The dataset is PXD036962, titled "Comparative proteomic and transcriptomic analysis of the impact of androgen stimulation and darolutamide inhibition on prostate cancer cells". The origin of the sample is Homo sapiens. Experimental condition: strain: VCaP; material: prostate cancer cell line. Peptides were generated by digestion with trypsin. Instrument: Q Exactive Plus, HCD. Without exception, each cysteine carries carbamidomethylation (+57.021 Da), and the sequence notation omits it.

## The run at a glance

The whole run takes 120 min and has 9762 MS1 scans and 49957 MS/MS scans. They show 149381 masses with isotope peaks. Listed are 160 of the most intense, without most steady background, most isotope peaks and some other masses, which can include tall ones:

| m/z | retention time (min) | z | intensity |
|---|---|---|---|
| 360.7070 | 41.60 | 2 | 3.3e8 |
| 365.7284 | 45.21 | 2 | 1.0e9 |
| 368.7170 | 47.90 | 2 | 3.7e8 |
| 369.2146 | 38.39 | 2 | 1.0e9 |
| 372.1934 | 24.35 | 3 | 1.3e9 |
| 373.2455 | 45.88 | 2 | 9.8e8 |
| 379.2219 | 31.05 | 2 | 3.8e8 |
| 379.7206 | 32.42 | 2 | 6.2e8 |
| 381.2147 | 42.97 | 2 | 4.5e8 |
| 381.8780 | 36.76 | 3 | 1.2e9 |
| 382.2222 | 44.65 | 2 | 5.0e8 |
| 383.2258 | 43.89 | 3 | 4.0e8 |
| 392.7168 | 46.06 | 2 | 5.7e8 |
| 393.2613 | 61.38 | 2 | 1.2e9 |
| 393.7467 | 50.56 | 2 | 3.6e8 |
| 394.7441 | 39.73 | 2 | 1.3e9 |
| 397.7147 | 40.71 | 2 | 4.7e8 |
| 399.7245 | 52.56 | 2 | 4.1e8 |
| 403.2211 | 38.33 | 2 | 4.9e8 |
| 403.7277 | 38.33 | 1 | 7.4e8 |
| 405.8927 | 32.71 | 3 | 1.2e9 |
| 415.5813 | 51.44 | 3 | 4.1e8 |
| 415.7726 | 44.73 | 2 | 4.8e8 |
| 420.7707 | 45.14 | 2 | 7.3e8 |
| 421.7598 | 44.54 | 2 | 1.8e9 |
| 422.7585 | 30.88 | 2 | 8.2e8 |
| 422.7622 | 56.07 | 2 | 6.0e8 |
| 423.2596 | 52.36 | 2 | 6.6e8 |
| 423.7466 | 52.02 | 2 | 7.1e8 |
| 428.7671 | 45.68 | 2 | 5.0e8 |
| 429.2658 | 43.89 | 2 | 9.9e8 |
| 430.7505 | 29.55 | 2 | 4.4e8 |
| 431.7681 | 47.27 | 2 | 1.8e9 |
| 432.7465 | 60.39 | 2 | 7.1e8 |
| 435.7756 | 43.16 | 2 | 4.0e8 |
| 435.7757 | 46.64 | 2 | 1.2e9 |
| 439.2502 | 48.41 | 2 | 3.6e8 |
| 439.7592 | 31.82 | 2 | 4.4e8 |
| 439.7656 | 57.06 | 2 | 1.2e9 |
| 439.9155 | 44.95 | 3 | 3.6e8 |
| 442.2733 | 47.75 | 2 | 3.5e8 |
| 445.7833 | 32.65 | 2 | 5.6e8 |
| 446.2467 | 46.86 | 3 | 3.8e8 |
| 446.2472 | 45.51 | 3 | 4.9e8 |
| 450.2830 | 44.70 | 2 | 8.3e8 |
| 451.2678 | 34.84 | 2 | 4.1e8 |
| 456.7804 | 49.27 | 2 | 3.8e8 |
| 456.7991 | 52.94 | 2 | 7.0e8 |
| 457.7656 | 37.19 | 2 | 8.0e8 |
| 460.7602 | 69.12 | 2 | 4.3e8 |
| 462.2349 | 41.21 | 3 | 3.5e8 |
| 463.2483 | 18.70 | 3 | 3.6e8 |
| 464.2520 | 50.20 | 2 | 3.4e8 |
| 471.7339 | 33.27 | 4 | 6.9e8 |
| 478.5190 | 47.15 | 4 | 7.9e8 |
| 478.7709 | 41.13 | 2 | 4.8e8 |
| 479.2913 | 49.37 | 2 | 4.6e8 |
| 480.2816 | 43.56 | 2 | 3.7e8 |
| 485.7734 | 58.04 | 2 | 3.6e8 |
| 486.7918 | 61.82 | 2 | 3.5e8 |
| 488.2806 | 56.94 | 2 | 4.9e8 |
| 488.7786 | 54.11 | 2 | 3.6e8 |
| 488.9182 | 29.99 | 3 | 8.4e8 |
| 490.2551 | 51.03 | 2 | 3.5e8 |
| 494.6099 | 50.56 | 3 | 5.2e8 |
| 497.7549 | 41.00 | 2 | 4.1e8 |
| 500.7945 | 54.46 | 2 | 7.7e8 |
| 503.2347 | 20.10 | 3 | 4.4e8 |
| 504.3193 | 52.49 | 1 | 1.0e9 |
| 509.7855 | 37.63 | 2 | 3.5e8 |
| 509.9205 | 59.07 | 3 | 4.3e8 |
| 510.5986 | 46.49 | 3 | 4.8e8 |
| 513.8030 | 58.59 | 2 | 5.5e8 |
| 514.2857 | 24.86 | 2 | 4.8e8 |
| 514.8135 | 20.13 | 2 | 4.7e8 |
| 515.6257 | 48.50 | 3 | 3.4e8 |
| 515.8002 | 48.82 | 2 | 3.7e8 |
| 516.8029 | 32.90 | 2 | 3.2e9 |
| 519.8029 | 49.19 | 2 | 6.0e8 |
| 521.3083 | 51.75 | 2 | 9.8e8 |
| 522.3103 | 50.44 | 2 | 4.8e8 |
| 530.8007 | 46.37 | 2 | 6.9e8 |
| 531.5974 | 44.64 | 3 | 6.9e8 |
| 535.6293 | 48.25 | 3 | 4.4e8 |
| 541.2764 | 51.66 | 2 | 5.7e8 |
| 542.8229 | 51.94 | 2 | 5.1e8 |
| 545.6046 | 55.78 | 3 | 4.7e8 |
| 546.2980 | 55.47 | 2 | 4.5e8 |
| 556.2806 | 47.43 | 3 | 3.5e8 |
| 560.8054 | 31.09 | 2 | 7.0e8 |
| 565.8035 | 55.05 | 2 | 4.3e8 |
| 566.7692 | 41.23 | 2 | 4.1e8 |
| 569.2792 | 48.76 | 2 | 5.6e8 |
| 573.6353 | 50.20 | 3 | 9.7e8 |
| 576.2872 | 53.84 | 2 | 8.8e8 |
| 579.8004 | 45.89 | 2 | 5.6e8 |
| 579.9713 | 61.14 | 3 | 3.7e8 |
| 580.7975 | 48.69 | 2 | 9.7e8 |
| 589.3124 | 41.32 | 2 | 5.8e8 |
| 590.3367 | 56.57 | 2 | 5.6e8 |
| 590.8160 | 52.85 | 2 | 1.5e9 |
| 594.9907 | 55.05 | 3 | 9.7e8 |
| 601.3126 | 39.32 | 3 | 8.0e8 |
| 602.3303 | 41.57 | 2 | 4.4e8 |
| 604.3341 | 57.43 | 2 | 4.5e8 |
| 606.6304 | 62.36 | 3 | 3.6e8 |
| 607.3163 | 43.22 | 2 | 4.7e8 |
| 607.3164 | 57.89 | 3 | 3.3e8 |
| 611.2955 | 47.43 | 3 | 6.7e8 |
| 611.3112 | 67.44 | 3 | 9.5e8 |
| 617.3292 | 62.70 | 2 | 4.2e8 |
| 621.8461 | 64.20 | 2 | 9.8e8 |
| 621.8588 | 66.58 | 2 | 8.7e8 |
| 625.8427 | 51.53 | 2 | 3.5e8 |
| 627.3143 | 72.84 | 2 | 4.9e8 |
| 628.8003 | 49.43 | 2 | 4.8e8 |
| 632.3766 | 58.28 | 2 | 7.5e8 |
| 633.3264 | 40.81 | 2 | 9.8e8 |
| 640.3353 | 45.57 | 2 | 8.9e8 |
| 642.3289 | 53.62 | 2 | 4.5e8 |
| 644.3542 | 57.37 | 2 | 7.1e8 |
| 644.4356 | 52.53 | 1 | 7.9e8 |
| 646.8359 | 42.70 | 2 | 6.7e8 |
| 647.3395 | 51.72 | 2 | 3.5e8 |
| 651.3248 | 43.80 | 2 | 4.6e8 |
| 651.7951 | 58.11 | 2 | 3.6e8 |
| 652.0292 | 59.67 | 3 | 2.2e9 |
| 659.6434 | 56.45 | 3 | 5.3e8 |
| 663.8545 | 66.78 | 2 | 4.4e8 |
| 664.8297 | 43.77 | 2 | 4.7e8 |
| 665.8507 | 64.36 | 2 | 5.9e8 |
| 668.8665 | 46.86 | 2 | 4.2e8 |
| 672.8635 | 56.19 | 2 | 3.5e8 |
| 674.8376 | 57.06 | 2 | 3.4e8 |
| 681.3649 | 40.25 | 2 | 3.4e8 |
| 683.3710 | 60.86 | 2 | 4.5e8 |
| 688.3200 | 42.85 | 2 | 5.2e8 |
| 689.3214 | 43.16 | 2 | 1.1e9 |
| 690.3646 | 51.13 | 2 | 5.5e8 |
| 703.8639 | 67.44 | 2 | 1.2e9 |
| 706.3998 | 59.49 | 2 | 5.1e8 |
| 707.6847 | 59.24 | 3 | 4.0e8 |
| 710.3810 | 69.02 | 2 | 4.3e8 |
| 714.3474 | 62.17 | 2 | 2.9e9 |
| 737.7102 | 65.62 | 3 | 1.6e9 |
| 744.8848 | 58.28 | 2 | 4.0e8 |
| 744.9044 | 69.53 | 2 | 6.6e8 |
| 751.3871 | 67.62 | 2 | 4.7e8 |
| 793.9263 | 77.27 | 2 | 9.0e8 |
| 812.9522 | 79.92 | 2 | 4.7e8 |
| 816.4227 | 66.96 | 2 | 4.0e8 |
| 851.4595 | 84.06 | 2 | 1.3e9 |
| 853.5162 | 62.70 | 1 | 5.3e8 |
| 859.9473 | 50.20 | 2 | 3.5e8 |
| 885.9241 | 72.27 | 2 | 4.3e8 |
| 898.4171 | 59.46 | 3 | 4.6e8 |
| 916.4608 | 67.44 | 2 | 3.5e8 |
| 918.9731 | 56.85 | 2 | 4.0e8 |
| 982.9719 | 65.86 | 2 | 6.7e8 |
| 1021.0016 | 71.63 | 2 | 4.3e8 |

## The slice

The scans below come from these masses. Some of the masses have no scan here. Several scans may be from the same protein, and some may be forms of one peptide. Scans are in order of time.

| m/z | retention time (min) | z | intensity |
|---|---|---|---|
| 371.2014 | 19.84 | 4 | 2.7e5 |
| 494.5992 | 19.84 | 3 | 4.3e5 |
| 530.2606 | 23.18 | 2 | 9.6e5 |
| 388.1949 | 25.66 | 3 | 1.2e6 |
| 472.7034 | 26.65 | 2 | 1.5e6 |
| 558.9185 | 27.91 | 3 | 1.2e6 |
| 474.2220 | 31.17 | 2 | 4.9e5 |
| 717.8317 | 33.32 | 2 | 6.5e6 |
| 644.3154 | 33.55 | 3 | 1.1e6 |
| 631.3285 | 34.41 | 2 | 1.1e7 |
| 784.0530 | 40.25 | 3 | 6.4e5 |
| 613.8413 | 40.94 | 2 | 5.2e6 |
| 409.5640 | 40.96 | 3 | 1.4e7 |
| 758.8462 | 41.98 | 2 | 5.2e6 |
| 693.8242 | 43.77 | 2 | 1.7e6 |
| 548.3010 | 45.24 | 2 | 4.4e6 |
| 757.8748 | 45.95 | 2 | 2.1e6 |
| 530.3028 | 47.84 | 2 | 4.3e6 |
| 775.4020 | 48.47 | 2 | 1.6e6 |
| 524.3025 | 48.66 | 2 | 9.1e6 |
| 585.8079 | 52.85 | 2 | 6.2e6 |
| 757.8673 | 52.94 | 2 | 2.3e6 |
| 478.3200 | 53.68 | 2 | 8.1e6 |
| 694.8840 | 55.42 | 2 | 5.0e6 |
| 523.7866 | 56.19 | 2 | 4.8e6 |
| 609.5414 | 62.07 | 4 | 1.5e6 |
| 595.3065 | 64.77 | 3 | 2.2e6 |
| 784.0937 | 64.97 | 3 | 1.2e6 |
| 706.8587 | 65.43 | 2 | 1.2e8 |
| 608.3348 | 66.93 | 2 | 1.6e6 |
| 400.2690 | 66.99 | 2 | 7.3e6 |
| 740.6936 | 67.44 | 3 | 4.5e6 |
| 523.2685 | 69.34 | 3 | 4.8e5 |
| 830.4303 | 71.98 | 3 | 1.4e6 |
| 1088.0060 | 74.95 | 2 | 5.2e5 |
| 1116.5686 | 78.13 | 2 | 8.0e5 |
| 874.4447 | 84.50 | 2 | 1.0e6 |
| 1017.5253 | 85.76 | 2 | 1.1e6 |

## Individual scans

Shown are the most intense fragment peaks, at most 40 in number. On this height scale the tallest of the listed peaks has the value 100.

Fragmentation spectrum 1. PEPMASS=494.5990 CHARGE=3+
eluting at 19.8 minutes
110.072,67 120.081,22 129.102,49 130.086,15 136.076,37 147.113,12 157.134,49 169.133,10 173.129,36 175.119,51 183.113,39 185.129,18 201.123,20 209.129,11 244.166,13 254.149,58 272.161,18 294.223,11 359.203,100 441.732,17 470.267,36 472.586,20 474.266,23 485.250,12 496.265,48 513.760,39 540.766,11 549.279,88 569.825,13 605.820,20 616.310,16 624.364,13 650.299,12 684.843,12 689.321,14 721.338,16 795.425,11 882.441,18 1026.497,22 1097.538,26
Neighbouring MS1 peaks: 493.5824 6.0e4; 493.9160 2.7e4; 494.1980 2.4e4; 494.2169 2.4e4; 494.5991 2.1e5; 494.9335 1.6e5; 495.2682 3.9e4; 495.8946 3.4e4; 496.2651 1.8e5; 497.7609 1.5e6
Candidates:
1. LSAIAGSSGNKHPSR (confident, 99%)
From: Signal-induced proliferation-associated 1-like protein 3 (SIPA1L3, O60292)
Annotated peaks: 175.119 y1, 359.203 y3, 496.265 y4, 624.364 y5, 795.425 y7, 882.441 y8, 441.732 y8^2, 485.250 y9^2, 1026.497 y10, 513.760 y10^2, 1097.538 y11, 549.279 y11^2, 605.820 y12^2, 684.843 y14^2, 201.123 b2, 272.161 b3, 540.766 y11-NH3^2, 183.113 b2-H2O, 254.149 b3-H2O, 173.129 a2, 244.166 a3, 157.134 internal AI-CO, 185.129 internal AI, 110.072 imm(H)

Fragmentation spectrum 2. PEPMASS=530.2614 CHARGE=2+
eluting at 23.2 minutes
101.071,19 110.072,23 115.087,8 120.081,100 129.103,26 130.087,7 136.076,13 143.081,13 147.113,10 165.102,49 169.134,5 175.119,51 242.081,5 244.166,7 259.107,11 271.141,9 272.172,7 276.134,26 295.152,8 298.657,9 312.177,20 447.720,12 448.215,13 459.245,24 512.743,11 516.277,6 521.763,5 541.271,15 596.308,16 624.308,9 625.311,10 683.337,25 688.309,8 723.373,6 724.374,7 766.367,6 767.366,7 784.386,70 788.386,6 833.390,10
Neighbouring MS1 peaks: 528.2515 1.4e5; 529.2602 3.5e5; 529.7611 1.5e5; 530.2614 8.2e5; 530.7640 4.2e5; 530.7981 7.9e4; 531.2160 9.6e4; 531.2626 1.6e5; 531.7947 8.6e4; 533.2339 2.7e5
Candidates:
1. FQTSHFHR (confident, 99%)
From: Protein FAM83H (FAM83H, Q6ZRV2)
Annotated peaks: 175.119 y1, 312.177 y2, 459.245 y3, 596.308 y4, 298.657 y4^2, 683.337 y5, 784.386 y6, 276.134 b2, 295.152 y2-NH3, 767.366 y6-NH3, 447.720 y7-H2O^2, 448.215 y7-NH3^2, 259.107 b2-NH3, 101.071 imm(Q), 110.072 imm(H), 120.081 imm(F)

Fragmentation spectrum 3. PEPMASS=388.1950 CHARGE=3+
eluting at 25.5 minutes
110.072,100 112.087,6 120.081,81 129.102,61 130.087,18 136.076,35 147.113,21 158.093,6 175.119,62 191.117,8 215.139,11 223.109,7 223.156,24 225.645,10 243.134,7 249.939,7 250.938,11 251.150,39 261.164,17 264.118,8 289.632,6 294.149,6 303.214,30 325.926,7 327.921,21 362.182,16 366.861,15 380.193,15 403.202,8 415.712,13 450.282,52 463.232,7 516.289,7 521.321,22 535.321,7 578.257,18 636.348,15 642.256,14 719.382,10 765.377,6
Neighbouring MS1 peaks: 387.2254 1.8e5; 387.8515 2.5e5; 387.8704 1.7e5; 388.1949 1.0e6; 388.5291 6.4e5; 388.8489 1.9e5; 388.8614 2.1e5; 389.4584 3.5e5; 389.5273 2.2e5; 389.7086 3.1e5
Candidates:
1. HLEM(+15.99)DAFKR (confident, 99%)
From: Protein FAM83H (FAM83H, Q6ZRV2)
Annotated peaks: 175.119 y1, 303.214 y2, 450.282 y3, 225.645 y3^2, 521.321 y4, 261.164 y4^2, 636.348 y5, 251.150 b2, 380.193 b3, 264.118 b4^2, 642.256 b5, 158.093 y1-NH3, 719.382 y6-CH4SO, 765.377 y6-H2O, 362.182 b3-H2O, 463.232 b4-CH4SO, 578.257 b5-CH4SO, 223.156 a2, 366.861 parent-CH4SO^3, 215.139 internal LE-CO, 243.134 internal LE, 110.072 imm(H), 112.087 imm(R-NH3), 120.081 imm(F)

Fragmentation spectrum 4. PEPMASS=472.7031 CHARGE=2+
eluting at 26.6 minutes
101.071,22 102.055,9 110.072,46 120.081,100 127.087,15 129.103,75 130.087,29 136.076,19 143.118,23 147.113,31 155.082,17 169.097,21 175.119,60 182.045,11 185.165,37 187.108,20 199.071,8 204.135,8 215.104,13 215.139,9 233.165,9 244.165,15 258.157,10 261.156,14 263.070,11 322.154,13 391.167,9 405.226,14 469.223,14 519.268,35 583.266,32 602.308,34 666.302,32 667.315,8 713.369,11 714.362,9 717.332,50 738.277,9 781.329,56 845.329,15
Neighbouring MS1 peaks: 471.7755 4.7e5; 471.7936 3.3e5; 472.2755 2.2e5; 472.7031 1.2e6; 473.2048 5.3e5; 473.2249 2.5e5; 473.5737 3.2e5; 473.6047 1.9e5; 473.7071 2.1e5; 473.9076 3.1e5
Candidates:
1. VDM(+15.99)NFM(+15.99)R (confident, 99%)
From: Sodium bicarbonate cotransporter 3 (SLC4A7, Q9Y6M7)
Annotated peaks: 175.119 y1, 322.154 y2, 469.223 y3, 583.266 y4, 845.329 y6, 215.104 b2, 258.157 y2-CH4SO, 405.226 y3-CH4SO, 519.268 y4-CH4SO, 666.302 y5-CH4SO, 781.329 y6-CH4SO, 187.108 a2, 120.081 imm(F)

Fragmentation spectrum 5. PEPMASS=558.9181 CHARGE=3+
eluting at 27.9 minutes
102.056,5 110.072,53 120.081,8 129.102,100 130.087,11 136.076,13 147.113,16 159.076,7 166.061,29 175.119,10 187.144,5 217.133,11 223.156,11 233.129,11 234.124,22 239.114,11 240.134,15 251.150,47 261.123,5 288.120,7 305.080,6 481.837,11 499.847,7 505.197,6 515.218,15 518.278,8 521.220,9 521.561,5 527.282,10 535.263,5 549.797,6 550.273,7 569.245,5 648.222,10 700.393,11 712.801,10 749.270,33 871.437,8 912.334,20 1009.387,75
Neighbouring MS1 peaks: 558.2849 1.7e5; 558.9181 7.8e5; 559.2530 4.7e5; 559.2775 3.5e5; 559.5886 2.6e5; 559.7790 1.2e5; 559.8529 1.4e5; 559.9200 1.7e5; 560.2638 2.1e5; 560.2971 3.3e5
Candidates: none found

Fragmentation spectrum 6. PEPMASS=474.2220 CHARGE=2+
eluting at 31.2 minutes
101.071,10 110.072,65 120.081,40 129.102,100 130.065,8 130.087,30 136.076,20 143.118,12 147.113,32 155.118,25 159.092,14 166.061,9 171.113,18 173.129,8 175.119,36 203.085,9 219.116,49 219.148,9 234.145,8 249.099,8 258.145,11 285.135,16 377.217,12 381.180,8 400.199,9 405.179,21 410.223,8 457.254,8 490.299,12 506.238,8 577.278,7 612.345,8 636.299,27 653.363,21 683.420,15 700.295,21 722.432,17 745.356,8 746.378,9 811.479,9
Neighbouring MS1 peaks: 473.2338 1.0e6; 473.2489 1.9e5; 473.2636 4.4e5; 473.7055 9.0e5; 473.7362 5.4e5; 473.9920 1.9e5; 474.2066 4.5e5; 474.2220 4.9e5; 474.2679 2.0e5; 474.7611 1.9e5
Candidates:
1. M(+15.99)M(+15.99)YLTTR (fairly confident, 90%)
From: Protein PALS2 (PALS2, Q9NZW5)
Annotated peaks: 175.119 y1, 377.217 y3, 490.299 y4, 653.363 y5, 136.076 imm(Y)

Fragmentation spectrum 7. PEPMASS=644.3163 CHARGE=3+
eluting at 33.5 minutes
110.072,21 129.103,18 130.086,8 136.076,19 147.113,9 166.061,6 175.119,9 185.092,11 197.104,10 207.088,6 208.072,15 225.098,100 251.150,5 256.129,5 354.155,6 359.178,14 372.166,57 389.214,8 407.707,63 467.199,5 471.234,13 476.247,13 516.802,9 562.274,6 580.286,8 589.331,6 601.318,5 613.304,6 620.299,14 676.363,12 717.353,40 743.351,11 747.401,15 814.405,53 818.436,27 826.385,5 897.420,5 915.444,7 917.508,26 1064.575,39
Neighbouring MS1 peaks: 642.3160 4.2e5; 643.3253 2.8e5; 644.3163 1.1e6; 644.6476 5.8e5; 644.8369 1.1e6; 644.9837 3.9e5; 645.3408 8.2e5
Candidates:
1. NQHSLYTATTPPSSSPSR (fairly confident, 90%)
From: TGF-beta-activated kinase 1 and MAP3K7-binding protein 3 (TAB3, Q8N5C8)
Annotated peaks: 175.119 y1, 620.299 y6, 717.353 y7, 359.178 y7^2, 814.405 y8, 407.707 y8^2, 467.199 b4, 580.286 b5, 743.351 b6, 225.098 b2-H2O, 562.274 b5-H2O, 826.385 b7-H2O, 897.420 b8-H2O, 185.092 internal PS, 110.072 imm(H), 136.076 imm(Y)
Apparently also in the isolation window: SHFVAASLSNQK (2+, m/z 644.84): 147.113 y1, 372.166 b3, 389.214 y3, 471.234 b4, 476.247 y4, 589.331 y5, 676.363 y6, 747.401 y7, 818.436 y8, 917.508 y9, 1064.575 y10

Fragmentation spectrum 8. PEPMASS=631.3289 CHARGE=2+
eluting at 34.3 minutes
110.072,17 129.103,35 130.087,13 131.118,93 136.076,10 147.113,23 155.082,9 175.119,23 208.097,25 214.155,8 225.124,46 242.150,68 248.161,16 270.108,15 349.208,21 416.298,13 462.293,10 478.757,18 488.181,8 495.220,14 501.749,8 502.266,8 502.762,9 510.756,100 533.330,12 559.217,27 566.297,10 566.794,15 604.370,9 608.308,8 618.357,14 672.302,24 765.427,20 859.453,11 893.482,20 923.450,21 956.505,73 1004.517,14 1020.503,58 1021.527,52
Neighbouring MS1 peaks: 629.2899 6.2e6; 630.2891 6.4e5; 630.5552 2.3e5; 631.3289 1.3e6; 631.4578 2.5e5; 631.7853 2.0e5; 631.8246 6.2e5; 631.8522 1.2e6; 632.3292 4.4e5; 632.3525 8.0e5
Candidates:
1. LQPGDM(+15.99)AAITTK (confident, 99%)
From: Superkiller complex protein 2 (SKIC2, Q15477)
Annotated peaks: 147.113 y1, 248.161 y2, 349.208 y3, 462.293 y4, 533.330 y5, 604.370 y6, 923.450 y9, 1020.503 y10, 510.756 y10^2, 242.150 b2, 129.103 y1-H2O, 130.087 y1-NH3, 859.453 y9-CH4SO, 956.505 y10-CH4SO, 478.757 y10-CH4SO^2, 501.749 y10-H2O^2, 225.124 b2-NH3, 214.155 a2, 155.082 internal PG, 270.108 internal PGD, 488.181 internal PGDM(+15.99)A, 559.217 internal PGDM(+15.99)AA
Apparently also in the isolation window: IQQQFSDLKR (2+, m/z 631.85): 175.119 y1, 416.298 y3, 618.357 y5, 765.427 y6, 893.482 y7

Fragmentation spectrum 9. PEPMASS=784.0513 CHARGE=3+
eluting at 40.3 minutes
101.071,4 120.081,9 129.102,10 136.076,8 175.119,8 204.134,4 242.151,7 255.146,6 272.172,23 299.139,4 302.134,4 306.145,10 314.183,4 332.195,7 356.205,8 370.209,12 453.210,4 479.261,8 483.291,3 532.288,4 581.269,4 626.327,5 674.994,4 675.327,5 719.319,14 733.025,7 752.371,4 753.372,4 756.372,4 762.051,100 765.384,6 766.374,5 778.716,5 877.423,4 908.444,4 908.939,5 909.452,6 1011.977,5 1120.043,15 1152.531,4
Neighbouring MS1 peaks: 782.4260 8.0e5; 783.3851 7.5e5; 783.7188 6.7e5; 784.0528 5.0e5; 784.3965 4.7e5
Candidates: not identified

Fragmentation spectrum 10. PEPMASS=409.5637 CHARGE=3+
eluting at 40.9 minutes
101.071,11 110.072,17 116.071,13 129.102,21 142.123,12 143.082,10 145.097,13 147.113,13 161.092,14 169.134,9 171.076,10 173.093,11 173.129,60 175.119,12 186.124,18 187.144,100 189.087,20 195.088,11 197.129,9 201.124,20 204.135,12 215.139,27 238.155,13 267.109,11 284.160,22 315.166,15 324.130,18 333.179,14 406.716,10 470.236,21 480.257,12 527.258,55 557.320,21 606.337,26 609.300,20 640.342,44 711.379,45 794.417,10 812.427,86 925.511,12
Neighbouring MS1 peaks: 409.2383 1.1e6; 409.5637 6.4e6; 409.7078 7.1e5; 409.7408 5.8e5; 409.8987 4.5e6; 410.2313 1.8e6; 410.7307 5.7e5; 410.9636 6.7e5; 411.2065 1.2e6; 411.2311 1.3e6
Candidates:
1. ISTITALGHEGK (confident, 99%)
From: Remodeling and spacing factor 1 (RSF1, Q96T23)
Annotated peaks: 147.113 y1, 204.135 y2, 333.179 y3, 470.236 y4, 527.258 y5, 640.342 y6, 711.379 y7, 812.427 y8, 406.716 y8^2, 925.511 y9, 201.124 b2, 129.102 y1-H2O, 186.124 y2-H2O, 315.166 y3-H2O, 794.417 y8-H2O, 284.160 b3-H2O, 173.129 a2, 145.097 internal TA-CO, 161.092 internal ST-CO, 171.076 internal ST-H2O, 173.093 internal TA, 187.144 internal TI-CO, 189.087 internal ST, 195.088 internal GH, 197.129 internal TI-H2O, 215.139 internal TI, 267.109 internal HE, 324.130 internal GHE, 110.072 imm(H)

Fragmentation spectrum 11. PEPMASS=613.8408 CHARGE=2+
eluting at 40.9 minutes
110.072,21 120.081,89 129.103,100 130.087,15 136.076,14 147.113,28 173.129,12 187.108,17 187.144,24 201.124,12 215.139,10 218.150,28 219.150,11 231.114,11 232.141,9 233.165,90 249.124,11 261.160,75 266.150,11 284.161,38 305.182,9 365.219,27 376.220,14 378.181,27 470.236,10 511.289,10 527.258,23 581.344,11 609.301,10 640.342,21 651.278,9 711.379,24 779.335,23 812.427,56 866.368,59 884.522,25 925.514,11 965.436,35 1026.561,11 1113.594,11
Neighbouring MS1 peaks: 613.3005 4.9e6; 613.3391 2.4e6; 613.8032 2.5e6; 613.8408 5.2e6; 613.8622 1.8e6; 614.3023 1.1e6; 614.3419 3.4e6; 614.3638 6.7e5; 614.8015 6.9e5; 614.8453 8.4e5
The same neutral mass as scan 10, in a different charge state and at about the same time. Recurring here: that scan's b2, y1, y4, y5, y6, y7, y8 and y9.
Candidates:
1. ISTITALGHEGK (confident, 99%)
From: Remodeling and spacing factor 1 (RSF1, Q96T23)
Annotated peaks: 147.113 y1, 470.236 y4, 527.258 y5, 640.342 y6, 711.379 y7, 812.427 y8, 925.514 y9, 1026.561 y10, 1113.594 y11, 201.124 b2, 129.103 y1-H2O, 130.087 y1-NH3, 187.108 y2-NH3, 284.161 b3-H2O, 173.129 a2, 110.072 imm(H)

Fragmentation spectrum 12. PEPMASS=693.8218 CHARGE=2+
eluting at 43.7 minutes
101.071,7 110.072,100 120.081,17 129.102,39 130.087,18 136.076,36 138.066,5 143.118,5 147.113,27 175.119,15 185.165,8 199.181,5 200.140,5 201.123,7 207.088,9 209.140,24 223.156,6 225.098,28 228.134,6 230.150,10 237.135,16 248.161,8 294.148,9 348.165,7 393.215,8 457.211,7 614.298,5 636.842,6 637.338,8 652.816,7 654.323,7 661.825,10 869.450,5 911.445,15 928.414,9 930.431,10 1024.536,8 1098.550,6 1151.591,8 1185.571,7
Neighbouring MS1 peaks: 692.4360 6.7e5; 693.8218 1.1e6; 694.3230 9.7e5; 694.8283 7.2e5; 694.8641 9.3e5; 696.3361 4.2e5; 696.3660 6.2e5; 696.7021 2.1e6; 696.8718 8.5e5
Candidates:
1. HSTQSLFEYM(+15.99)K (confident, 99%)
From: Tubulin-specific chaperone D (TBCD, Q9BTW9)
Annotated peaks: 147.113 y1, 294.148 y2, 457.211 y3, 225.098 b2, 654.323 b6, 930.431 b8, 129.102 y1-H2O, 130.087 y1-NH3, 230.150 y2-CH4SO, 393.215 y3-CH4SO, 1098.550 y9-CH4SO, 207.088 b2-H2O, 661.825 parent-CH4SO^2, 201.123 internal SL, 101.071 imm(Q), 110.072 imm(H), 120.081 imm(F), 136.076 imm(Y)

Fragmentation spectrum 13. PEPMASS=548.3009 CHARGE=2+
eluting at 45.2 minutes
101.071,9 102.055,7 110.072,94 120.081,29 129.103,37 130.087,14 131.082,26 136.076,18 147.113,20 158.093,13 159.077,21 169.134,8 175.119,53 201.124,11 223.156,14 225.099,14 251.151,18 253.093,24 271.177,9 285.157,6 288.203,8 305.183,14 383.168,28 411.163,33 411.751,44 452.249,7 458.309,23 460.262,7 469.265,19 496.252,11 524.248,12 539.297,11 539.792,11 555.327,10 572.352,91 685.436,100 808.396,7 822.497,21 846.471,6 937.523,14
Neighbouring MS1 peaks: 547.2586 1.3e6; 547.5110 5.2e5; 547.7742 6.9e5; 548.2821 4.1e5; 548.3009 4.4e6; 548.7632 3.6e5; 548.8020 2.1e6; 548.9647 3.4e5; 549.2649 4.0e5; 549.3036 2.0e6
Candidates:
1. SADHLNGLLR (confident, 99%)
From: GRIP and coiled-coil domain-containing protein 2 (GCC2, Q8IWJ2) (or a close relative)
Annotated peaks: 175.119 y1, 288.203 y2, 458.309 y4, 572.352 y5, 685.436 y6, 822.497 y7, 411.751 y7^2, 937.523 y8, 469.265 y8^2, 159.077 b2, 411.163 b4, 524.248 b5, 808.396 b8, 158.093 y1-NH3, 271.177 y2-NH3, 555.327 y5-NH3, 460.262 y8-H2O^2, 131.082 a2, 383.168 a4, 496.252 a5, 539.297 parent-H2O^2, 223.156 internal HL-CO, 225.099 internal DH-CO, 251.151 internal HL, 253.093 internal DH, 285.157 internal LNG, 110.072 imm(H)

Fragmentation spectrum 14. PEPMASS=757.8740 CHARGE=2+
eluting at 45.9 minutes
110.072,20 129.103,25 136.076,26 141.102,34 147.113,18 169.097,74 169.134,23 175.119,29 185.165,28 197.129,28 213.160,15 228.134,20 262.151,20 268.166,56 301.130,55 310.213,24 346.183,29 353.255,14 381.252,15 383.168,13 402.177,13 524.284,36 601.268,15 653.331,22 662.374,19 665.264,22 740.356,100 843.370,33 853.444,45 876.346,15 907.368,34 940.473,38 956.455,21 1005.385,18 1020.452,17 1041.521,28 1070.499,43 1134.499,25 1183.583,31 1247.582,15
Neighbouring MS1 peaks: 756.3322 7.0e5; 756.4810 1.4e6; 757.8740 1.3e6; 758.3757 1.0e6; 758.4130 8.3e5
Candidates:
1. APVLNLNQGM(+15.99)DNGR (confident, 99%)
From: Starch-binding domain-containing protein 1 (STBD1, O95210)
Annotated peaks: 175.119 y1, 346.183 y3, 665.264 y6, 907.368 y8, 1020.452 y9, 1134.499 y10, 1247.582 y11, 169.097 b2, 268.166 b3, 381.252 b4, 601.268 y6-CH4SO, 843.370 y8-CH4SO, 956.455 y9-CH4SO, 1070.499 y10-CH4SO, 1183.583 y11-CH4SO, 141.102 a2, 353.255 a4, 310.213 internal PVL

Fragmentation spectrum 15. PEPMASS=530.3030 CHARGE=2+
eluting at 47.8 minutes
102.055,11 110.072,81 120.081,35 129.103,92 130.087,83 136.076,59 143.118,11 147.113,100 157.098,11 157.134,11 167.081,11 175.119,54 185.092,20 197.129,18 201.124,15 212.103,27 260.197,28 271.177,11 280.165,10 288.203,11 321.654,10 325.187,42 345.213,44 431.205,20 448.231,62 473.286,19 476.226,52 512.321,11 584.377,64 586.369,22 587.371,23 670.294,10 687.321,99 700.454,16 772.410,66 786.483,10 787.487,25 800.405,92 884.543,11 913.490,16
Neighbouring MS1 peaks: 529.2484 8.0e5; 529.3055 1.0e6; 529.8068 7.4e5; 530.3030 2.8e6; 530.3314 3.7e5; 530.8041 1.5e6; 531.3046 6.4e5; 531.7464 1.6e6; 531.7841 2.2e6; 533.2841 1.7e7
Candidates:
1. (-17.03)-QLNHPNIIK (confident, 99%)
From: Serine/threonine-protein kinase Nek6 (NEK6, Q9HC98)
Annotated peaks: 147.113 y1, 260.197 y2, 584.377 y5, 476.226 b4, 687.321 b6, 800.405 b7, 913.490 b8, 129.103 y1-H2O, 130.087 y1-NH3, 670.294 b6-NH3, 197.129 a2, 448.231 a4, 772.410 a7, 212.103 internal PN, 325.187 internal PNI, 110.072 imm(H)

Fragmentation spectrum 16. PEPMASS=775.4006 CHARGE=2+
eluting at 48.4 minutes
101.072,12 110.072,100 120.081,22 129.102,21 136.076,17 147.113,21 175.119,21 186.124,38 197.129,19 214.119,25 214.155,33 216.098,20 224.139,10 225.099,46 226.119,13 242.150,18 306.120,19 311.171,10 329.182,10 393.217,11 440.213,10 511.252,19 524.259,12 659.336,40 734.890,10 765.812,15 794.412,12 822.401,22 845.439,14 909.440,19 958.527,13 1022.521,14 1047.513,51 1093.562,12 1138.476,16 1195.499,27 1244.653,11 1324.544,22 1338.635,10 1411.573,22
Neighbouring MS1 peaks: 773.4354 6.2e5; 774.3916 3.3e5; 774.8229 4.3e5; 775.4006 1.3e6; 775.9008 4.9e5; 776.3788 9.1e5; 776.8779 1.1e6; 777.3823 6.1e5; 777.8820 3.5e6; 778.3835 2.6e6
Candidates:
1. QLSQALDTSNVM(+15.99)VK (confident, 99%)
From: Inverted formin-2 (INF2, Q27J81)
Annotated peaks: 147.113 y1, 393.217 y3, 794.412 y7, 909.440 y8, 1022.521 y9, 1093.562 y10, 242.150 b2, 329.182 b3, 129.102 y1-H2O, 845.439 y8-CH4SO, 958.527 y9-CH4SO, 1244.653 y12-CH4SO, 224.139 b2-H2O, 311.171 b3-H2O, 440.213 b4-NH3, 511.252 b5-NH3, 101.072 a1, 214.155 a2

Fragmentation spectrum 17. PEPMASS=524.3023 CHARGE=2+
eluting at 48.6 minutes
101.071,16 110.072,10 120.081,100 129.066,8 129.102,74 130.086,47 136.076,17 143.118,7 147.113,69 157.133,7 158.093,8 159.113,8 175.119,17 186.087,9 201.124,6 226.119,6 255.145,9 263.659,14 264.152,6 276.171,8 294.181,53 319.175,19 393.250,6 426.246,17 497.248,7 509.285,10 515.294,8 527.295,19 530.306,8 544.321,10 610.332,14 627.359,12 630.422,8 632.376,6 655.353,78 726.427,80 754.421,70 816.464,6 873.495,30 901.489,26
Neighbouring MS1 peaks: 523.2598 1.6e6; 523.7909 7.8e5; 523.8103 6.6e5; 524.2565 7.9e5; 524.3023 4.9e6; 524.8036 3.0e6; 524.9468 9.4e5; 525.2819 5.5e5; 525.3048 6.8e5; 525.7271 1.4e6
Candidates:
1. (+27.99)-RLQTQVFK (fairly confident, 85%)
From: Small ribosomal subunit protein uS4 (RPS9, P46781)
Annotated peaks: 147.113 y1, 294.181 y2, 393.250 y3, 426.246 b3, 527.295 b4, 264.152 b4^2, 655.353 b5, 754.421 b6, 901.489 b7, 129.102 y1-H2O, 130.086 y1-NH3, 276.171 y2-H2O, 509.285 b4-H2O, 255.145 b4-H2O^2, 319.175 b5-H2O^2, 627.359 a5, 726.427 a6, 873.495 a7, 515.294 parent-H2O^2, 101.071 imm(Q), 120.081 imm(F)

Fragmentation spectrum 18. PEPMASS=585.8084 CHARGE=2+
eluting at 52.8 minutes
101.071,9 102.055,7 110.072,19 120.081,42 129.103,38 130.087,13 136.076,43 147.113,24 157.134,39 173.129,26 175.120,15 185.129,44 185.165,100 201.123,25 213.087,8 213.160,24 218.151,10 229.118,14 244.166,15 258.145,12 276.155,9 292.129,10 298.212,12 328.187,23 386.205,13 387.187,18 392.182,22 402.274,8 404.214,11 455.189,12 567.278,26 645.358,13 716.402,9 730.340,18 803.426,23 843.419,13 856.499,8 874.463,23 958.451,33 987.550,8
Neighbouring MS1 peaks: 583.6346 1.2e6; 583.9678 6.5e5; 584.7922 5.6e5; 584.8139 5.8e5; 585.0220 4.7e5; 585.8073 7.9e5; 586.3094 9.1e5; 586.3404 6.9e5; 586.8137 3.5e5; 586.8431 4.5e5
Candidates:
1. LVDLYYQEK (confident, 99%)
From: Superkiller complex protein 3 (SKIC3, Q6PGP7)
Annotated peaks: 147.113 y1, 276.155 y2, 404.214 y3, 567.278 y4, 730.340 y5, 843.419 y6, 958.451 y7, 213.160 b2, 328.187 b3, 129.103 y1-H2O, 130.087 y1-NH3, 258.145 y2-H2O, 386.205 y3-H2O, 387.187 y3-NH3, 185.165 a2, 201.123 internal DL-CO, 229.118 internal DL, 292.129 internal YQ, 392.182 internal DLY, 455.189 internal YYQ, 101.071 imm(Q), 102.055 imm(E), 136.076 imm(Y)
Apparently also in the isolation window: ALIASAGADALAK (2+, m/z 586.34): 185.129 b2, 218.151 y2, 298.212 b3, 402.274 y4, 645.358 y7, 803.426 y9, 874.463 y10, 987.550 y11

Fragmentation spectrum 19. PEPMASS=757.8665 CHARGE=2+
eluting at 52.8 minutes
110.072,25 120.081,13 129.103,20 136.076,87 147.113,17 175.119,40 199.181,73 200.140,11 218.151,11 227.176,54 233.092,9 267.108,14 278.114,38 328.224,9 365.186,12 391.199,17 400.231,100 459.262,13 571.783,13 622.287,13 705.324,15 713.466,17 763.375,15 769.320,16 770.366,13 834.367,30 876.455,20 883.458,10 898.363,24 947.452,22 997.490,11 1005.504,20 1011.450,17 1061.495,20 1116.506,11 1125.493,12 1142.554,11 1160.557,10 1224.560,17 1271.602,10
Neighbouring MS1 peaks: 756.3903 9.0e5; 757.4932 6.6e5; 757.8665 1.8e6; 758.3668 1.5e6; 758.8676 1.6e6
Candidates:
1. LLYNLEM(+15.99)EQM(+15.99)AK (confident, 99%)
From: Brefeldin A-inhibited guanine nucleotide-exchange protein 2 (ARFGEF2, Q9Y6D5) (or a close relative)
Annotated peaks: 147.113 y1, 218.151 y2, 365.186 y3, 622.287 y5, 769.320 y6, 898.363 y7, 1011.450 y8, 1125.493 y9, 227.176 b2, 129.103 y1-H2O, 200.140 y2-H2O, 705.324 y6-CH4SO, 834.367 y7-CH4SO, 947.452 y8-CH4SO, 1061.495 y9-CH4SO, 1224.560 y10-CH4SO, 199.181 a2, 391.199 internal LYN, 136.076 imm(Y)

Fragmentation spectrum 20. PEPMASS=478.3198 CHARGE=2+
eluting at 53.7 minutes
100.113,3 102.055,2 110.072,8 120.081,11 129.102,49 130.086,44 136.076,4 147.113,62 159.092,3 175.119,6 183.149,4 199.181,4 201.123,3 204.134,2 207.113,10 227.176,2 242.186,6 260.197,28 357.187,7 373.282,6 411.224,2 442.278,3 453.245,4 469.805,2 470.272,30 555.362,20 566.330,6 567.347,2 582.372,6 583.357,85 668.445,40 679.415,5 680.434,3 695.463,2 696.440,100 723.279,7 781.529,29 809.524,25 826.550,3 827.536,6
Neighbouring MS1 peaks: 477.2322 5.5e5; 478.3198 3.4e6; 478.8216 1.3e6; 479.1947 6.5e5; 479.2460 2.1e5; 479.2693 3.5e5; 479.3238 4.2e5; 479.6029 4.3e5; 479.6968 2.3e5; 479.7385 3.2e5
Candidates:
1. RAELILLK (confident, 99%)
From: GRIP and coiled-coil domain-containing protein 2 (GCC2, Q8IWJ2)
Annotated peaks: 147.113 y1, 260.197 y2, 373.282 y3, 357.187 b3, 470.272 b4, 583.357 b5, 696.440 b6, 809.524 b7, 129.102 y1-H2O, 130.086 y1-NH3, 242.186 y2-H2O, 453.245 b4-NH3, 566.330 b5-NH3, 679.415 b6-NH3, 442.278 a4, 555.362 a5, 668.445 a6, 781.529 a7, 469.805 parent-NH3^2, 199.181 internal LI-CO, 227.176 internal LI, 102.055 imm(E)

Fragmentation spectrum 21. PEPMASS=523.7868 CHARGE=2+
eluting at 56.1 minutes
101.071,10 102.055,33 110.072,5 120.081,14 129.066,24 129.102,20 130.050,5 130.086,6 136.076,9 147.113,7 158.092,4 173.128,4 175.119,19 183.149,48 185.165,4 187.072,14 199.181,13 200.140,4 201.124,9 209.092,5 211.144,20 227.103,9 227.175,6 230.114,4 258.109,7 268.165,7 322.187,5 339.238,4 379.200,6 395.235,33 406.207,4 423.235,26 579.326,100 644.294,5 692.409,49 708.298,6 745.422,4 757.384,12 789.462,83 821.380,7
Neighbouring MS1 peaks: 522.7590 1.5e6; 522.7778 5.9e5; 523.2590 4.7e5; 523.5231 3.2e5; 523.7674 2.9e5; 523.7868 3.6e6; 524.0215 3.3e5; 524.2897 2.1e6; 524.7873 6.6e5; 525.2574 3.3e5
Candidates:
1. AGEPLGVTFR (confident, 99%)
From: Protein PALS2 (PALS2, Q9NZW5)
Annotated peaks: 175.119 y1, 322.187 y2, 423.235 y3, 579.326 y5, 692.409 y6, 789.462 y7, 395.235 y7^2, 129.066 b2, 258.109 b3, 158.092 y1-NH3, 406.207 y3-NH3, 101.071 a2, 230.114 a3, 173.128 internal VT-CO, 183.149 internal PL-CO, 187.072 internal GE, 201.124 internal VT, 209.092 internal EP-H2O, 211.144 internal PL, 227.103 internal EP, 268.165 internal PLG, 102.055 imm(E), 120.081 imm(F)

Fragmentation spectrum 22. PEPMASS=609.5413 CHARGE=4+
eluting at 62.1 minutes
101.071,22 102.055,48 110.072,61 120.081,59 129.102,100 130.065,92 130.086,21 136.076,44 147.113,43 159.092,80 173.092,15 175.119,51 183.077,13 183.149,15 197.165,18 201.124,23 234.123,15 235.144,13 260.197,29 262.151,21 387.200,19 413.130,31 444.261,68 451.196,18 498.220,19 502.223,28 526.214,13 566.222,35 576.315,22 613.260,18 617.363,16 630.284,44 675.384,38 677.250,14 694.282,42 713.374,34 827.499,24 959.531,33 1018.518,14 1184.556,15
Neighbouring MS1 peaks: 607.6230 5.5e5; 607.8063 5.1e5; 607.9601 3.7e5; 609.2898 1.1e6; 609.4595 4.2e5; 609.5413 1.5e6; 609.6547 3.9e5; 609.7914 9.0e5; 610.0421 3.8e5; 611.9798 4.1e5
Candidates:
1. KIIDVVQDHYVDWEQDM(+15.99)ER selected as M+1 (fairly confident, 90%)
From: LEM domain-containing protein 2 (LEMD2, Q8NC56)
Annotated peaks: 175.119 y1, 451.196 y3, 566.222 y4, 694.282 y5, 713.374 b12^2, 387.200 y3-CH4SO, 502.223 y4-CH4SO, 630.284 y5-CH4SO, 677.250 y5-NH3, 101.071 imm(Q), 102.055 imm(E), 110.072 imm(H), 136.076 imm(Y), 159.092 imm(W)

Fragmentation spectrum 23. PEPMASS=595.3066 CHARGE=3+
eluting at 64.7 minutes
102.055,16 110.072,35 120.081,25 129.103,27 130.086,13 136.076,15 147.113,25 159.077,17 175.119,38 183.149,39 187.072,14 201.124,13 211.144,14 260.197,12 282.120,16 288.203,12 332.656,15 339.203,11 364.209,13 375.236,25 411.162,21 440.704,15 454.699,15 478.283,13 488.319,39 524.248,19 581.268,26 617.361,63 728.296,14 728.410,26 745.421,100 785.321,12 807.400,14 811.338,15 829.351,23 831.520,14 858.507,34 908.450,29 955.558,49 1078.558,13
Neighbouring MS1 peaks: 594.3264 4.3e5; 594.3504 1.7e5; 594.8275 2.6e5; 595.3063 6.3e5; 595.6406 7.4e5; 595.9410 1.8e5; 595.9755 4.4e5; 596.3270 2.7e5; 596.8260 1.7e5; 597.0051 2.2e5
Candidates:
1. SGHELGM(+15.99)TPLQELSLR (confident, 99%)
From: Brefeldin A-inhibited guanine nucleotide-exchange protein 2 (ARFGEF2, Q9Y6D5)
Annotated peaks: 175.119 y1, 288.203 y2, 375.236 y3, 488.319 y4, 617.361 y5, 745.421 y6, 858.507 y7, 955.558 y8, 478.283 y8^2, 282.120 b3, 411.162 b4, 524.248 b5, 581.268 b6, 829.351 b8, 364.209 y6-H2O^2, 811.338 b8-H2O, 454.699 b9-H2O^2, 183.149 internal PL-CO, 201.124 internal LS, 211.144 internal PL, 339.203 internal PLQ, 102.055 imm(E), 110.072 imm(H)

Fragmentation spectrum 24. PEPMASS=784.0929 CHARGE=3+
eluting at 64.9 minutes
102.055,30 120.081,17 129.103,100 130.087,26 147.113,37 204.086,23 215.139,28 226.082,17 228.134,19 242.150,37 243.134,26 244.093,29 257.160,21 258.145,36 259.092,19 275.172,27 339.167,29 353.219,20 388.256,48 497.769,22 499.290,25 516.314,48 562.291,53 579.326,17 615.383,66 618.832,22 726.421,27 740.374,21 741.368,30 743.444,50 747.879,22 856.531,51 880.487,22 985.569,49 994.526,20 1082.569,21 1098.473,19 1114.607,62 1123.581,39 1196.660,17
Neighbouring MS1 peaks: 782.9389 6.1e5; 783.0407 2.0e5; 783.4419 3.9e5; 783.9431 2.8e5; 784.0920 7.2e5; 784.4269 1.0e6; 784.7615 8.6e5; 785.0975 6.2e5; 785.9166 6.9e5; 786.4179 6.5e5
Candidates:
1. IKEHATTVNELEELQVQLQK (confident, 99%)
From: GRIP and coiled-coil domain-containing protein 2 (GCC2, Q8IWJ2)
Annotated peaks: 147.113 y1, 275.172 y2, 388.256 y3, 516.314 y4, 615.383 y5, 743.444 y6, 856.531 y7, 985.569 y8, 1114.607 y9, 579.326 b5, 880.487 b8, 994.526 b9, 497.769 b9^2, 1123.581 b10, 562.291 b10^2, 618.832 b11^2, 747.879 b13^2, 129.103 y1-H2O, 130.087 y1-NH3, 257.160 y2-H2O, 258.145 y2-NH3, 499.290 y4-NH3, 726.421 y6-NH3, 353.219 b3-H2O, 215.139 internal EL-CO, 226.082 internal NE-H2O, 228.134 internal QV, 242.150 internal LQ, 243.134 internal EL, 244.093 internal NE, 259.092 internal EE, 102.055 imm(E)

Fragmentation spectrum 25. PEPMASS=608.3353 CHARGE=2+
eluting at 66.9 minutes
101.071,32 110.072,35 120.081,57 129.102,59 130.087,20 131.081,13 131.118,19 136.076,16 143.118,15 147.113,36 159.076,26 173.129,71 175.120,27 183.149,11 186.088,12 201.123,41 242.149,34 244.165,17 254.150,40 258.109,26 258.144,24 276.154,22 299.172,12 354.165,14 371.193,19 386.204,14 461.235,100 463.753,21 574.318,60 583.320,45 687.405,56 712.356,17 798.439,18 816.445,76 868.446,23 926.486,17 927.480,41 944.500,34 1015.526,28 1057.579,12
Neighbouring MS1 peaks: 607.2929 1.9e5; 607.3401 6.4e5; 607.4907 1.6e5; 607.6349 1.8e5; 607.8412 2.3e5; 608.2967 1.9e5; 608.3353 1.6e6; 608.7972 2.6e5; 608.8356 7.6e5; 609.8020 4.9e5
Candidates:
1. ASLQELLGQEK (confident, 99%)
From: Histone-lysine N-methyltransferase, H3 lysine-79 specific (DOT1L, Q8TEK3)
Annotated peaks: 147.113 y1, 276.154 y2, 461.235 y4, 574.318 y5, 687.405 y6, 816.445 y7, 944.500 y8, 1057.579 y9, 159.076 b2, 129.102 y1-H2O, 130.087 y1-NH3, 258.144 y2-H2O, 386.204 y3-H2O, 798.439 y7-H2O, 926.486 y8-H2O, 927.480 y8-NH3, 463.753 y8-H2O^2, 254.150 b3-H2O, 131.081 a2, 244.165 a3, 173.129 internal SL-CO, 186.088 internal GQ, 201.123 internal SL, 242.149 internal LQ, 258.109 internal QE, 299.172 internal LGQ, 371.193 internal LQE, 101.071 imm(Q)

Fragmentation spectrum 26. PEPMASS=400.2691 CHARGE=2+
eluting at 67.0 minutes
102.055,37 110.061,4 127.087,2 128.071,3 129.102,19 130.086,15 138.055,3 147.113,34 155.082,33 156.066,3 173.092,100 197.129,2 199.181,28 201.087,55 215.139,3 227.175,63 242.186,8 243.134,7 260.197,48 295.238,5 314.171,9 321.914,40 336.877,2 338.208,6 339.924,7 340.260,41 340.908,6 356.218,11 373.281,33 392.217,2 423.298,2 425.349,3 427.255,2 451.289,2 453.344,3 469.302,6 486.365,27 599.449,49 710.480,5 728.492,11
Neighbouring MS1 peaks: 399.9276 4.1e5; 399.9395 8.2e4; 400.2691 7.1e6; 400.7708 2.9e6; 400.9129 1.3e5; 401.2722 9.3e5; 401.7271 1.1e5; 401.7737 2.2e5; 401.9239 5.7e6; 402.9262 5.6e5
Candidates:
1. AELILLK (tentative, 45%)
2. AELLLLK (doubtful, 25%)
3. AEIILLK (doubtful, 25%)
I/L variants: identical fragment masses.
From: GRIP and coiled-coil domain-containing protein 2 (GCC2, Q8IWJ2) (or a close relative)
Annotated peaks for the leading candidate: 147.113 y1, 260.197 y2, 373.281 y3, 486.365 y4, 599.449 y5, 728.492 y6, 201.087 b2, 314.171 b3, 427.255 b4, 129.102 y1-H2O, 130.086 y1-NH3, 242.186 y2-H2O, 710.480 y6-H2O, 173.092 a2, 199.181 internal LI-CO, 215.139 internal EL-CO, 227.175 internal LI, 243.134 internal EL, 338.208 internal ELI-H2O, 340.260 internal LIL, 356.218 internal ELI, 453.344 internal LILL, 469.302 internal ELIL, 102.055 imm(E)

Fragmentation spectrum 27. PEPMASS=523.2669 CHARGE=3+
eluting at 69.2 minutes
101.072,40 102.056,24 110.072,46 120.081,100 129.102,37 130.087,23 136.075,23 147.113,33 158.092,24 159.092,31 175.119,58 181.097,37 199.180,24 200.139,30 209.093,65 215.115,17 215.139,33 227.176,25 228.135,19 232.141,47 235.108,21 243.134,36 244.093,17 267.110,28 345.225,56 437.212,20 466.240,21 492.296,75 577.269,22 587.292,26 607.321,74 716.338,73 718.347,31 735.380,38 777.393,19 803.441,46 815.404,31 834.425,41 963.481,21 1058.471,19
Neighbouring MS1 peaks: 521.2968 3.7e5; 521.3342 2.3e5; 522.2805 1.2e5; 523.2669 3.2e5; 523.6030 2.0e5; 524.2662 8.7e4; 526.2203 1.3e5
Candidates:
1. EPAGLHEVQDFLGR (confident, 99%)
From: Tyrosine-protein kinase STYK1 (STYK1, Q6J9G0)
Annotated peaks: 175.119 y1, 232.141 y2, 345.225 y3, 492.296 y4, 607.321 y5, 735.380 y6, 158.092 y1-NH3, 215.115 y2-NH3, 718.347 y6-NH3, 209.093 b2-H2O, 587.292 b6-H2O, 716.338 b7-H2O, 815.404 b8-H2O, 102.056 a1, 200.139 internal VQ-CO, 228.135 internal VQ, 244.093 internal QD, 267.110 internal HE, 437.212 internal GLHE, 101.072 imm(Q), 110.072 imm(H), 120.081 imm(F)

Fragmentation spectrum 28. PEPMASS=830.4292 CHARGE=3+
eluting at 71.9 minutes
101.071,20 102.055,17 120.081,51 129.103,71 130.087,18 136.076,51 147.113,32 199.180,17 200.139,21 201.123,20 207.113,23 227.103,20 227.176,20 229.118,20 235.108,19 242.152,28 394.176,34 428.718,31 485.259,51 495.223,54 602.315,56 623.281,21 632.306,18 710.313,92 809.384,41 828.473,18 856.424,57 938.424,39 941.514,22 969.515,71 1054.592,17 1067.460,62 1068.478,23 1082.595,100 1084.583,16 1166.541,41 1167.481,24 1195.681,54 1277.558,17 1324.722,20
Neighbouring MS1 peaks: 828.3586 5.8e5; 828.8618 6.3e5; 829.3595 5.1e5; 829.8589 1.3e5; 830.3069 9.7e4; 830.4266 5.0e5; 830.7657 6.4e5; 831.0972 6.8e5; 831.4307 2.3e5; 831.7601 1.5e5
Candidates:
1. TRLENQNLLIQVEEVSQTCSK (confident, 99%)
From: GRIP and coiled-coil domain-containing protein 2 (GCC2, Q8IWJ2)
Annotated peaks: 147.113 y1, 394.176 y3, 495.223 y4, 623.281 y5, 710.313 y6, 809.384 y7, 938.424 y8, 1067.460 y9, 1166.541 y10, 856.424 b7, 428.718 b7^2, 969.515 b8, 485.259 b8^2, 1082.595 b9, 1195.681 b10, 129.103 y1-H2O, 130.087 y1-NH3, 1277.558 y11-NH3, 941.514 a8, 199.180 internal LL-CO, 201.123 internal VE-CO, 227.176 internal LL, 229.118 internal VE, 242.152 internal IQ, 101.071 imm(Q), 102.055 imm(E)

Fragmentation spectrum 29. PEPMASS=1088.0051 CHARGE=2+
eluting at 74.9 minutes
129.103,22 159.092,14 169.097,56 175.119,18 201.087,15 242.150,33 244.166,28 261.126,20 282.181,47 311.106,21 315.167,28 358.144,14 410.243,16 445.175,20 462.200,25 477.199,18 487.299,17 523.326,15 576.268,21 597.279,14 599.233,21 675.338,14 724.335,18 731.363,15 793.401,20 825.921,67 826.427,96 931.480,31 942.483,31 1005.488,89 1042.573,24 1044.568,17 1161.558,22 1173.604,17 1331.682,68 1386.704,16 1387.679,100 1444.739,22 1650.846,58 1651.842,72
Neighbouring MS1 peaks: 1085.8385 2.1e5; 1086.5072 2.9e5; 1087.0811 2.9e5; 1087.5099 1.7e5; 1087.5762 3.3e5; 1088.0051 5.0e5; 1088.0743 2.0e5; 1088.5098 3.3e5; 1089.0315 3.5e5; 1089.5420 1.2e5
Candidates:
1. NSLM(+15.99)YYPEGVPDEEQLFK (fairly confident, 90%)
From: Splicing factor ESS-2 homolog (ESS2, Q96DF8)
Annotated peaks: 793.401 y6, 1005.488 y8, 1161.558 y10, 1387.679 y12, 315.167 b3, 462.200 b4, 129.103 y1-H2O, 445.175 b4-NH3, 599.233 internal PDEEQ
Apparently also in the isolation window: WNTDNTLGTEITVEDQLAR (2+, m/z 1088.53): 175.119 y1, 487.299 y4, 731.363 y6, 931.480 y8, 1044.568 y9, 1173.604 y10, 1331.682 y12

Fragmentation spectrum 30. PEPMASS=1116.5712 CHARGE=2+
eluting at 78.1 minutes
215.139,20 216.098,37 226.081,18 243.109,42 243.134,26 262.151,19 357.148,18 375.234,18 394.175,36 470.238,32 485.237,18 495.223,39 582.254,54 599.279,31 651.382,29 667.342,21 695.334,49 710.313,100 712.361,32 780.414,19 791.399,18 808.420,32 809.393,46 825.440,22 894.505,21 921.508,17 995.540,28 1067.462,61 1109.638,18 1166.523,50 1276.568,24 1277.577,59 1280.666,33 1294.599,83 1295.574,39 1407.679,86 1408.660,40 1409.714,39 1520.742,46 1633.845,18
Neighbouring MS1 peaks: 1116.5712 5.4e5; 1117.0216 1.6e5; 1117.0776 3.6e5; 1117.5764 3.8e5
Compared with scan 28, the neutral mass is about 257.14 Da lighter. Shared peaks include scan 28's y3, y4, y6, y7, y9 and y10. Moved by the same mass: scan 28's b7 to 599.279 (b5 here), b8 to 712.361 (b6 here), b9 to 825.440 (b7 here).
Candidates:
1. LENQNLLIQVEEVSQTCSK (confident, 99%)
From: GRIP and coiled-coil domain-containing protein 2 (GCC2, Q8IWJ2)
Annotated peaks: 394.175 y3, 495.223 y4, 710.313 y6, 809.393 y7, 1067.462 y9, 1166.523 y10, 1294.599 y11, 1407.679 y12, 1520.742 y13, 1633.845 y14, 243.134 b2, 485.237 b4, 599.279 b5, 712.361 b6, 825.440 b7, 1276.568 y11-H2O, 1277.577 y11-NH3, 582.254 b5-NH3, 695.334 b6-NH3, 808.420 b7-NH3, 921.508 b8-NH3, 215.139 a2, 216.098 internal SQ, 243.109 internal NQ, 357.148 internal NQN, 470.238 internal NQNL

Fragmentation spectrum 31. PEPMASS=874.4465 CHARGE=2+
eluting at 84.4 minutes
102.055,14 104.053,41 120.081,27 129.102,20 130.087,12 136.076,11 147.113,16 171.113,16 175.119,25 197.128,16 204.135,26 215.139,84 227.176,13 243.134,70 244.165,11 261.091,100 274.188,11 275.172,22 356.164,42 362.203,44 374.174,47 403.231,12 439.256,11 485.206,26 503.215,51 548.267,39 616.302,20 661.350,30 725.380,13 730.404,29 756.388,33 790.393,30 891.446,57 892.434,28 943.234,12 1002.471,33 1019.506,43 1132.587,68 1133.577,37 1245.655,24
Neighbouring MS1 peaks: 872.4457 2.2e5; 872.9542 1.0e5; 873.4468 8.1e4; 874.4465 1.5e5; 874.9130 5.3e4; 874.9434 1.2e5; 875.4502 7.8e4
Candidates:
1. EIMEILQTELGESAGK (confident, 99%)
From: GRIP and coiled-coil domain-containing protein 2 (GCC2, Q8IWJ2)
Annotated peaks: 147.113 y1, 204.135 y2, 275.172 y3, 362.203 y4, 548.267 y6, 661.350 y7, 790.393 y8, 891.446 y9, 1019.506 y10, 1132.587 y11, 243.134 b2, 374.174 b3, 503.215 b4, 616.302 b5, 129.102 y1-H2O, 130.087 y1-NH3, 1002.471 y10-NH3, 356.164 b3-H2O, 485.206 b4-H2O, 102.055 a1, 215.139 a2, 171.113 internal LG, 227.176 internal IL, 261.091 internal ME, 104.053 imm(M)

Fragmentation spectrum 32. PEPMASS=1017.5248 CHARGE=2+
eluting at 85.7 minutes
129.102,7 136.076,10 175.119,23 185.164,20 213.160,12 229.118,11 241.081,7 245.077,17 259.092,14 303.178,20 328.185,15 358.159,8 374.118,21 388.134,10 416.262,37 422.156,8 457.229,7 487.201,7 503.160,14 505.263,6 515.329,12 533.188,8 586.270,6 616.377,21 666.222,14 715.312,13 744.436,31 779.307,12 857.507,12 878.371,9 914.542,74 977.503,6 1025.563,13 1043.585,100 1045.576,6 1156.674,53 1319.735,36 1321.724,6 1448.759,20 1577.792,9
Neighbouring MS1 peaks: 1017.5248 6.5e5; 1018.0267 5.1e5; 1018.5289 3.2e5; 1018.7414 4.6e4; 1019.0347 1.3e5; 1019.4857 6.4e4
Candidates:
1. VLDEEEYIEGLQTVIQR (confident, 99%)
From: Splicing factor ESS-2 homolog (ESS2, Q96DF8)
Annotated peaks: 175.119 y1, 303.178 y2, 416.262 y3, 515.329 y4, 616.377 y5, 744.436 y6, 914.542 y8, 1043.585 y9, 1156.674 y10, 1319.735 y11, 1448.759 y12, 213.160 b2, 328.185 b3, 457.229 b4, 586.270 b5, 715.312 b6, 878.371 b7, 1025.563 y9-H2O, 185.164 a2, 229.118 internal LD, 241.081 internal EE-H2O, 245.077 internal DE, 259.092 internal EE, 358.159 internal LDE, 374.118 internal DEE, 388.134 internal EEE, 422.156 internal EEY, 487.201 internal LDEE, 503.160 internal DEEE, 136.076 imm(Y)

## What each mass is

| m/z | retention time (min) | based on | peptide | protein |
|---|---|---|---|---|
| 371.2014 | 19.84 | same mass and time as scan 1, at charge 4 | LSAIAGSSGNKHPSR | SIPA1L3 |
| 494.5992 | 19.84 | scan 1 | LSAIAGSSGNKHPSR | SIPA1L3 |
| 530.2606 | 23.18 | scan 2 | FQTSHFHR | FAM83H |
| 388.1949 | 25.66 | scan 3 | HLEM(+15.99)DAFKR | FAM83H |
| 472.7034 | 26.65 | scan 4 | VDM(+15.99)NFM(+15.99)R | SLC4A7 |
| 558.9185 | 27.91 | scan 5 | unknown | - |
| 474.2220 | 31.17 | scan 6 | M(+15.99)M(+15.99)YLTTR | PALS2 |
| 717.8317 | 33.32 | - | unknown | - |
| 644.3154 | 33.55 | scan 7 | NQHSLYTATTPPSSSPSR | TAB3 |
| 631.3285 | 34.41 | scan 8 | LQPGDM(+15.99)AAITTK | SKIC2 |
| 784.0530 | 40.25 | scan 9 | unknown | - |
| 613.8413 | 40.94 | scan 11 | ISTITALGHEGK | RSF1 |
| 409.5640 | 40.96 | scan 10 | ISTITALGHEGK | RSF1 |
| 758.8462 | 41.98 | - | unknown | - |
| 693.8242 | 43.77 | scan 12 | HSTQSLFEYM(+15.99)K | TBCD |
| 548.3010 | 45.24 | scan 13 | SADHLNGLLR | GCC2 (or a close relative) |
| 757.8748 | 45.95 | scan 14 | APVLNLNQGM(+15.99)DNGR | STBD1 |
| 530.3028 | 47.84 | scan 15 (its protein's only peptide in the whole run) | (-17.03)-QLNHPNIIK | NEK6 (rests on one peptide) |
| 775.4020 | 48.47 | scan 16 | QLSQALDTSNVM(+15.99)VK | INF2 |
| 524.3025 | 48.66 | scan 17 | (+27.99)-RLQTQVFK | RPS9 |
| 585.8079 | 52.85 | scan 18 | LVDLYYQEK | SKIC3 |
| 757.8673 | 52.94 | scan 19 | LLYNLEM(+15.99)EQM(+15.99)AK | ARFGEF2 (or a close relative) |
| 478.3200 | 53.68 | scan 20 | RAELILLK | GCC2 |
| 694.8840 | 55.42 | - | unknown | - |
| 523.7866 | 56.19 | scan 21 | AGEPLGVTFR | PALS2 |
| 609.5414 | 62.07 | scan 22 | KIIDVVQDHYVDWEQDM(+15.99)ER selected as M+1 | LEMD2 |
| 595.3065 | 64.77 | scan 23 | SGHELGM(+15.99)TPLQELSLR | ARFGEF2 |
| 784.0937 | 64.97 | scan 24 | IKEHATTVNELEELQVQLQK | GCC2 |
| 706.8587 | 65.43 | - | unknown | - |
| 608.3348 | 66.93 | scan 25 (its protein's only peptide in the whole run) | ASLQELLGQEK | DOT1L (rests on one peptide) |
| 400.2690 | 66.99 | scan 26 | AELILLK (I or L uncertain) | GCC2 (or a close relative) |
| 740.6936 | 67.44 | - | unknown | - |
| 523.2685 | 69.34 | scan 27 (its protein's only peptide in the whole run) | EPAGLHEVQDFLGR | STYK1 (rests on one peptide) |
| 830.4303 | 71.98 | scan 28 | TRLENQNLLIQVEEVSQTCSK | GCC2 |
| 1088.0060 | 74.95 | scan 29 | NSLM(+15.99)YYPEGVPDEEQLFK | ESS2 |
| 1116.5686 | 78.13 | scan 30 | LENQNLLIQVEEVSQTCSK | GCC2 |
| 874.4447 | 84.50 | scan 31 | EIMEILQTELGESAGK | GCC2 |
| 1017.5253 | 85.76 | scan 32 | VLDEEEYIEGLQTVIQR | ESS2 |

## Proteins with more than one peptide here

- Scans 2 and 3: 2 peptides of Protein FAM83H (FAM83H, Q6ZRV2). These scans cover residues 401-409 and 443-450 of its 1179 residues.
- Scans 6 and 21: 2 peptides of Protein PALS2 (PALS2, Q9NZW5). These scans cover residues 137-146 and 309-315 of its 540 residues.
- Scans 13, 20, 24, 26, 28, 30 and 31: 7 peptides of GRIP and coiled-coil domain-containing protein 2 (GCC2, Q8IWJ2). These scans cover residues 485-500, 871-891, 922-929, 1114-1133 and 1571-1580 of its 1684 residues. 2 of the peptides could also come from a close relative.
- Scans 19 and 23: 2 peptides of Brefeldin A-inhibited guanine nucleotide-exchange protein 2 (ARFGEF2, Q9Y6D5). These scans cover residues 545-560 and 854-865 of its 1785 residues. 1 of the peptides could also come from a close relative.
- Scans 29 and 32: 2 peptides of Splicing factor ESS-2 homolog (ESS2, Q96DF8). These scans cover residues 37-53 and 222-239 of its 476 residues.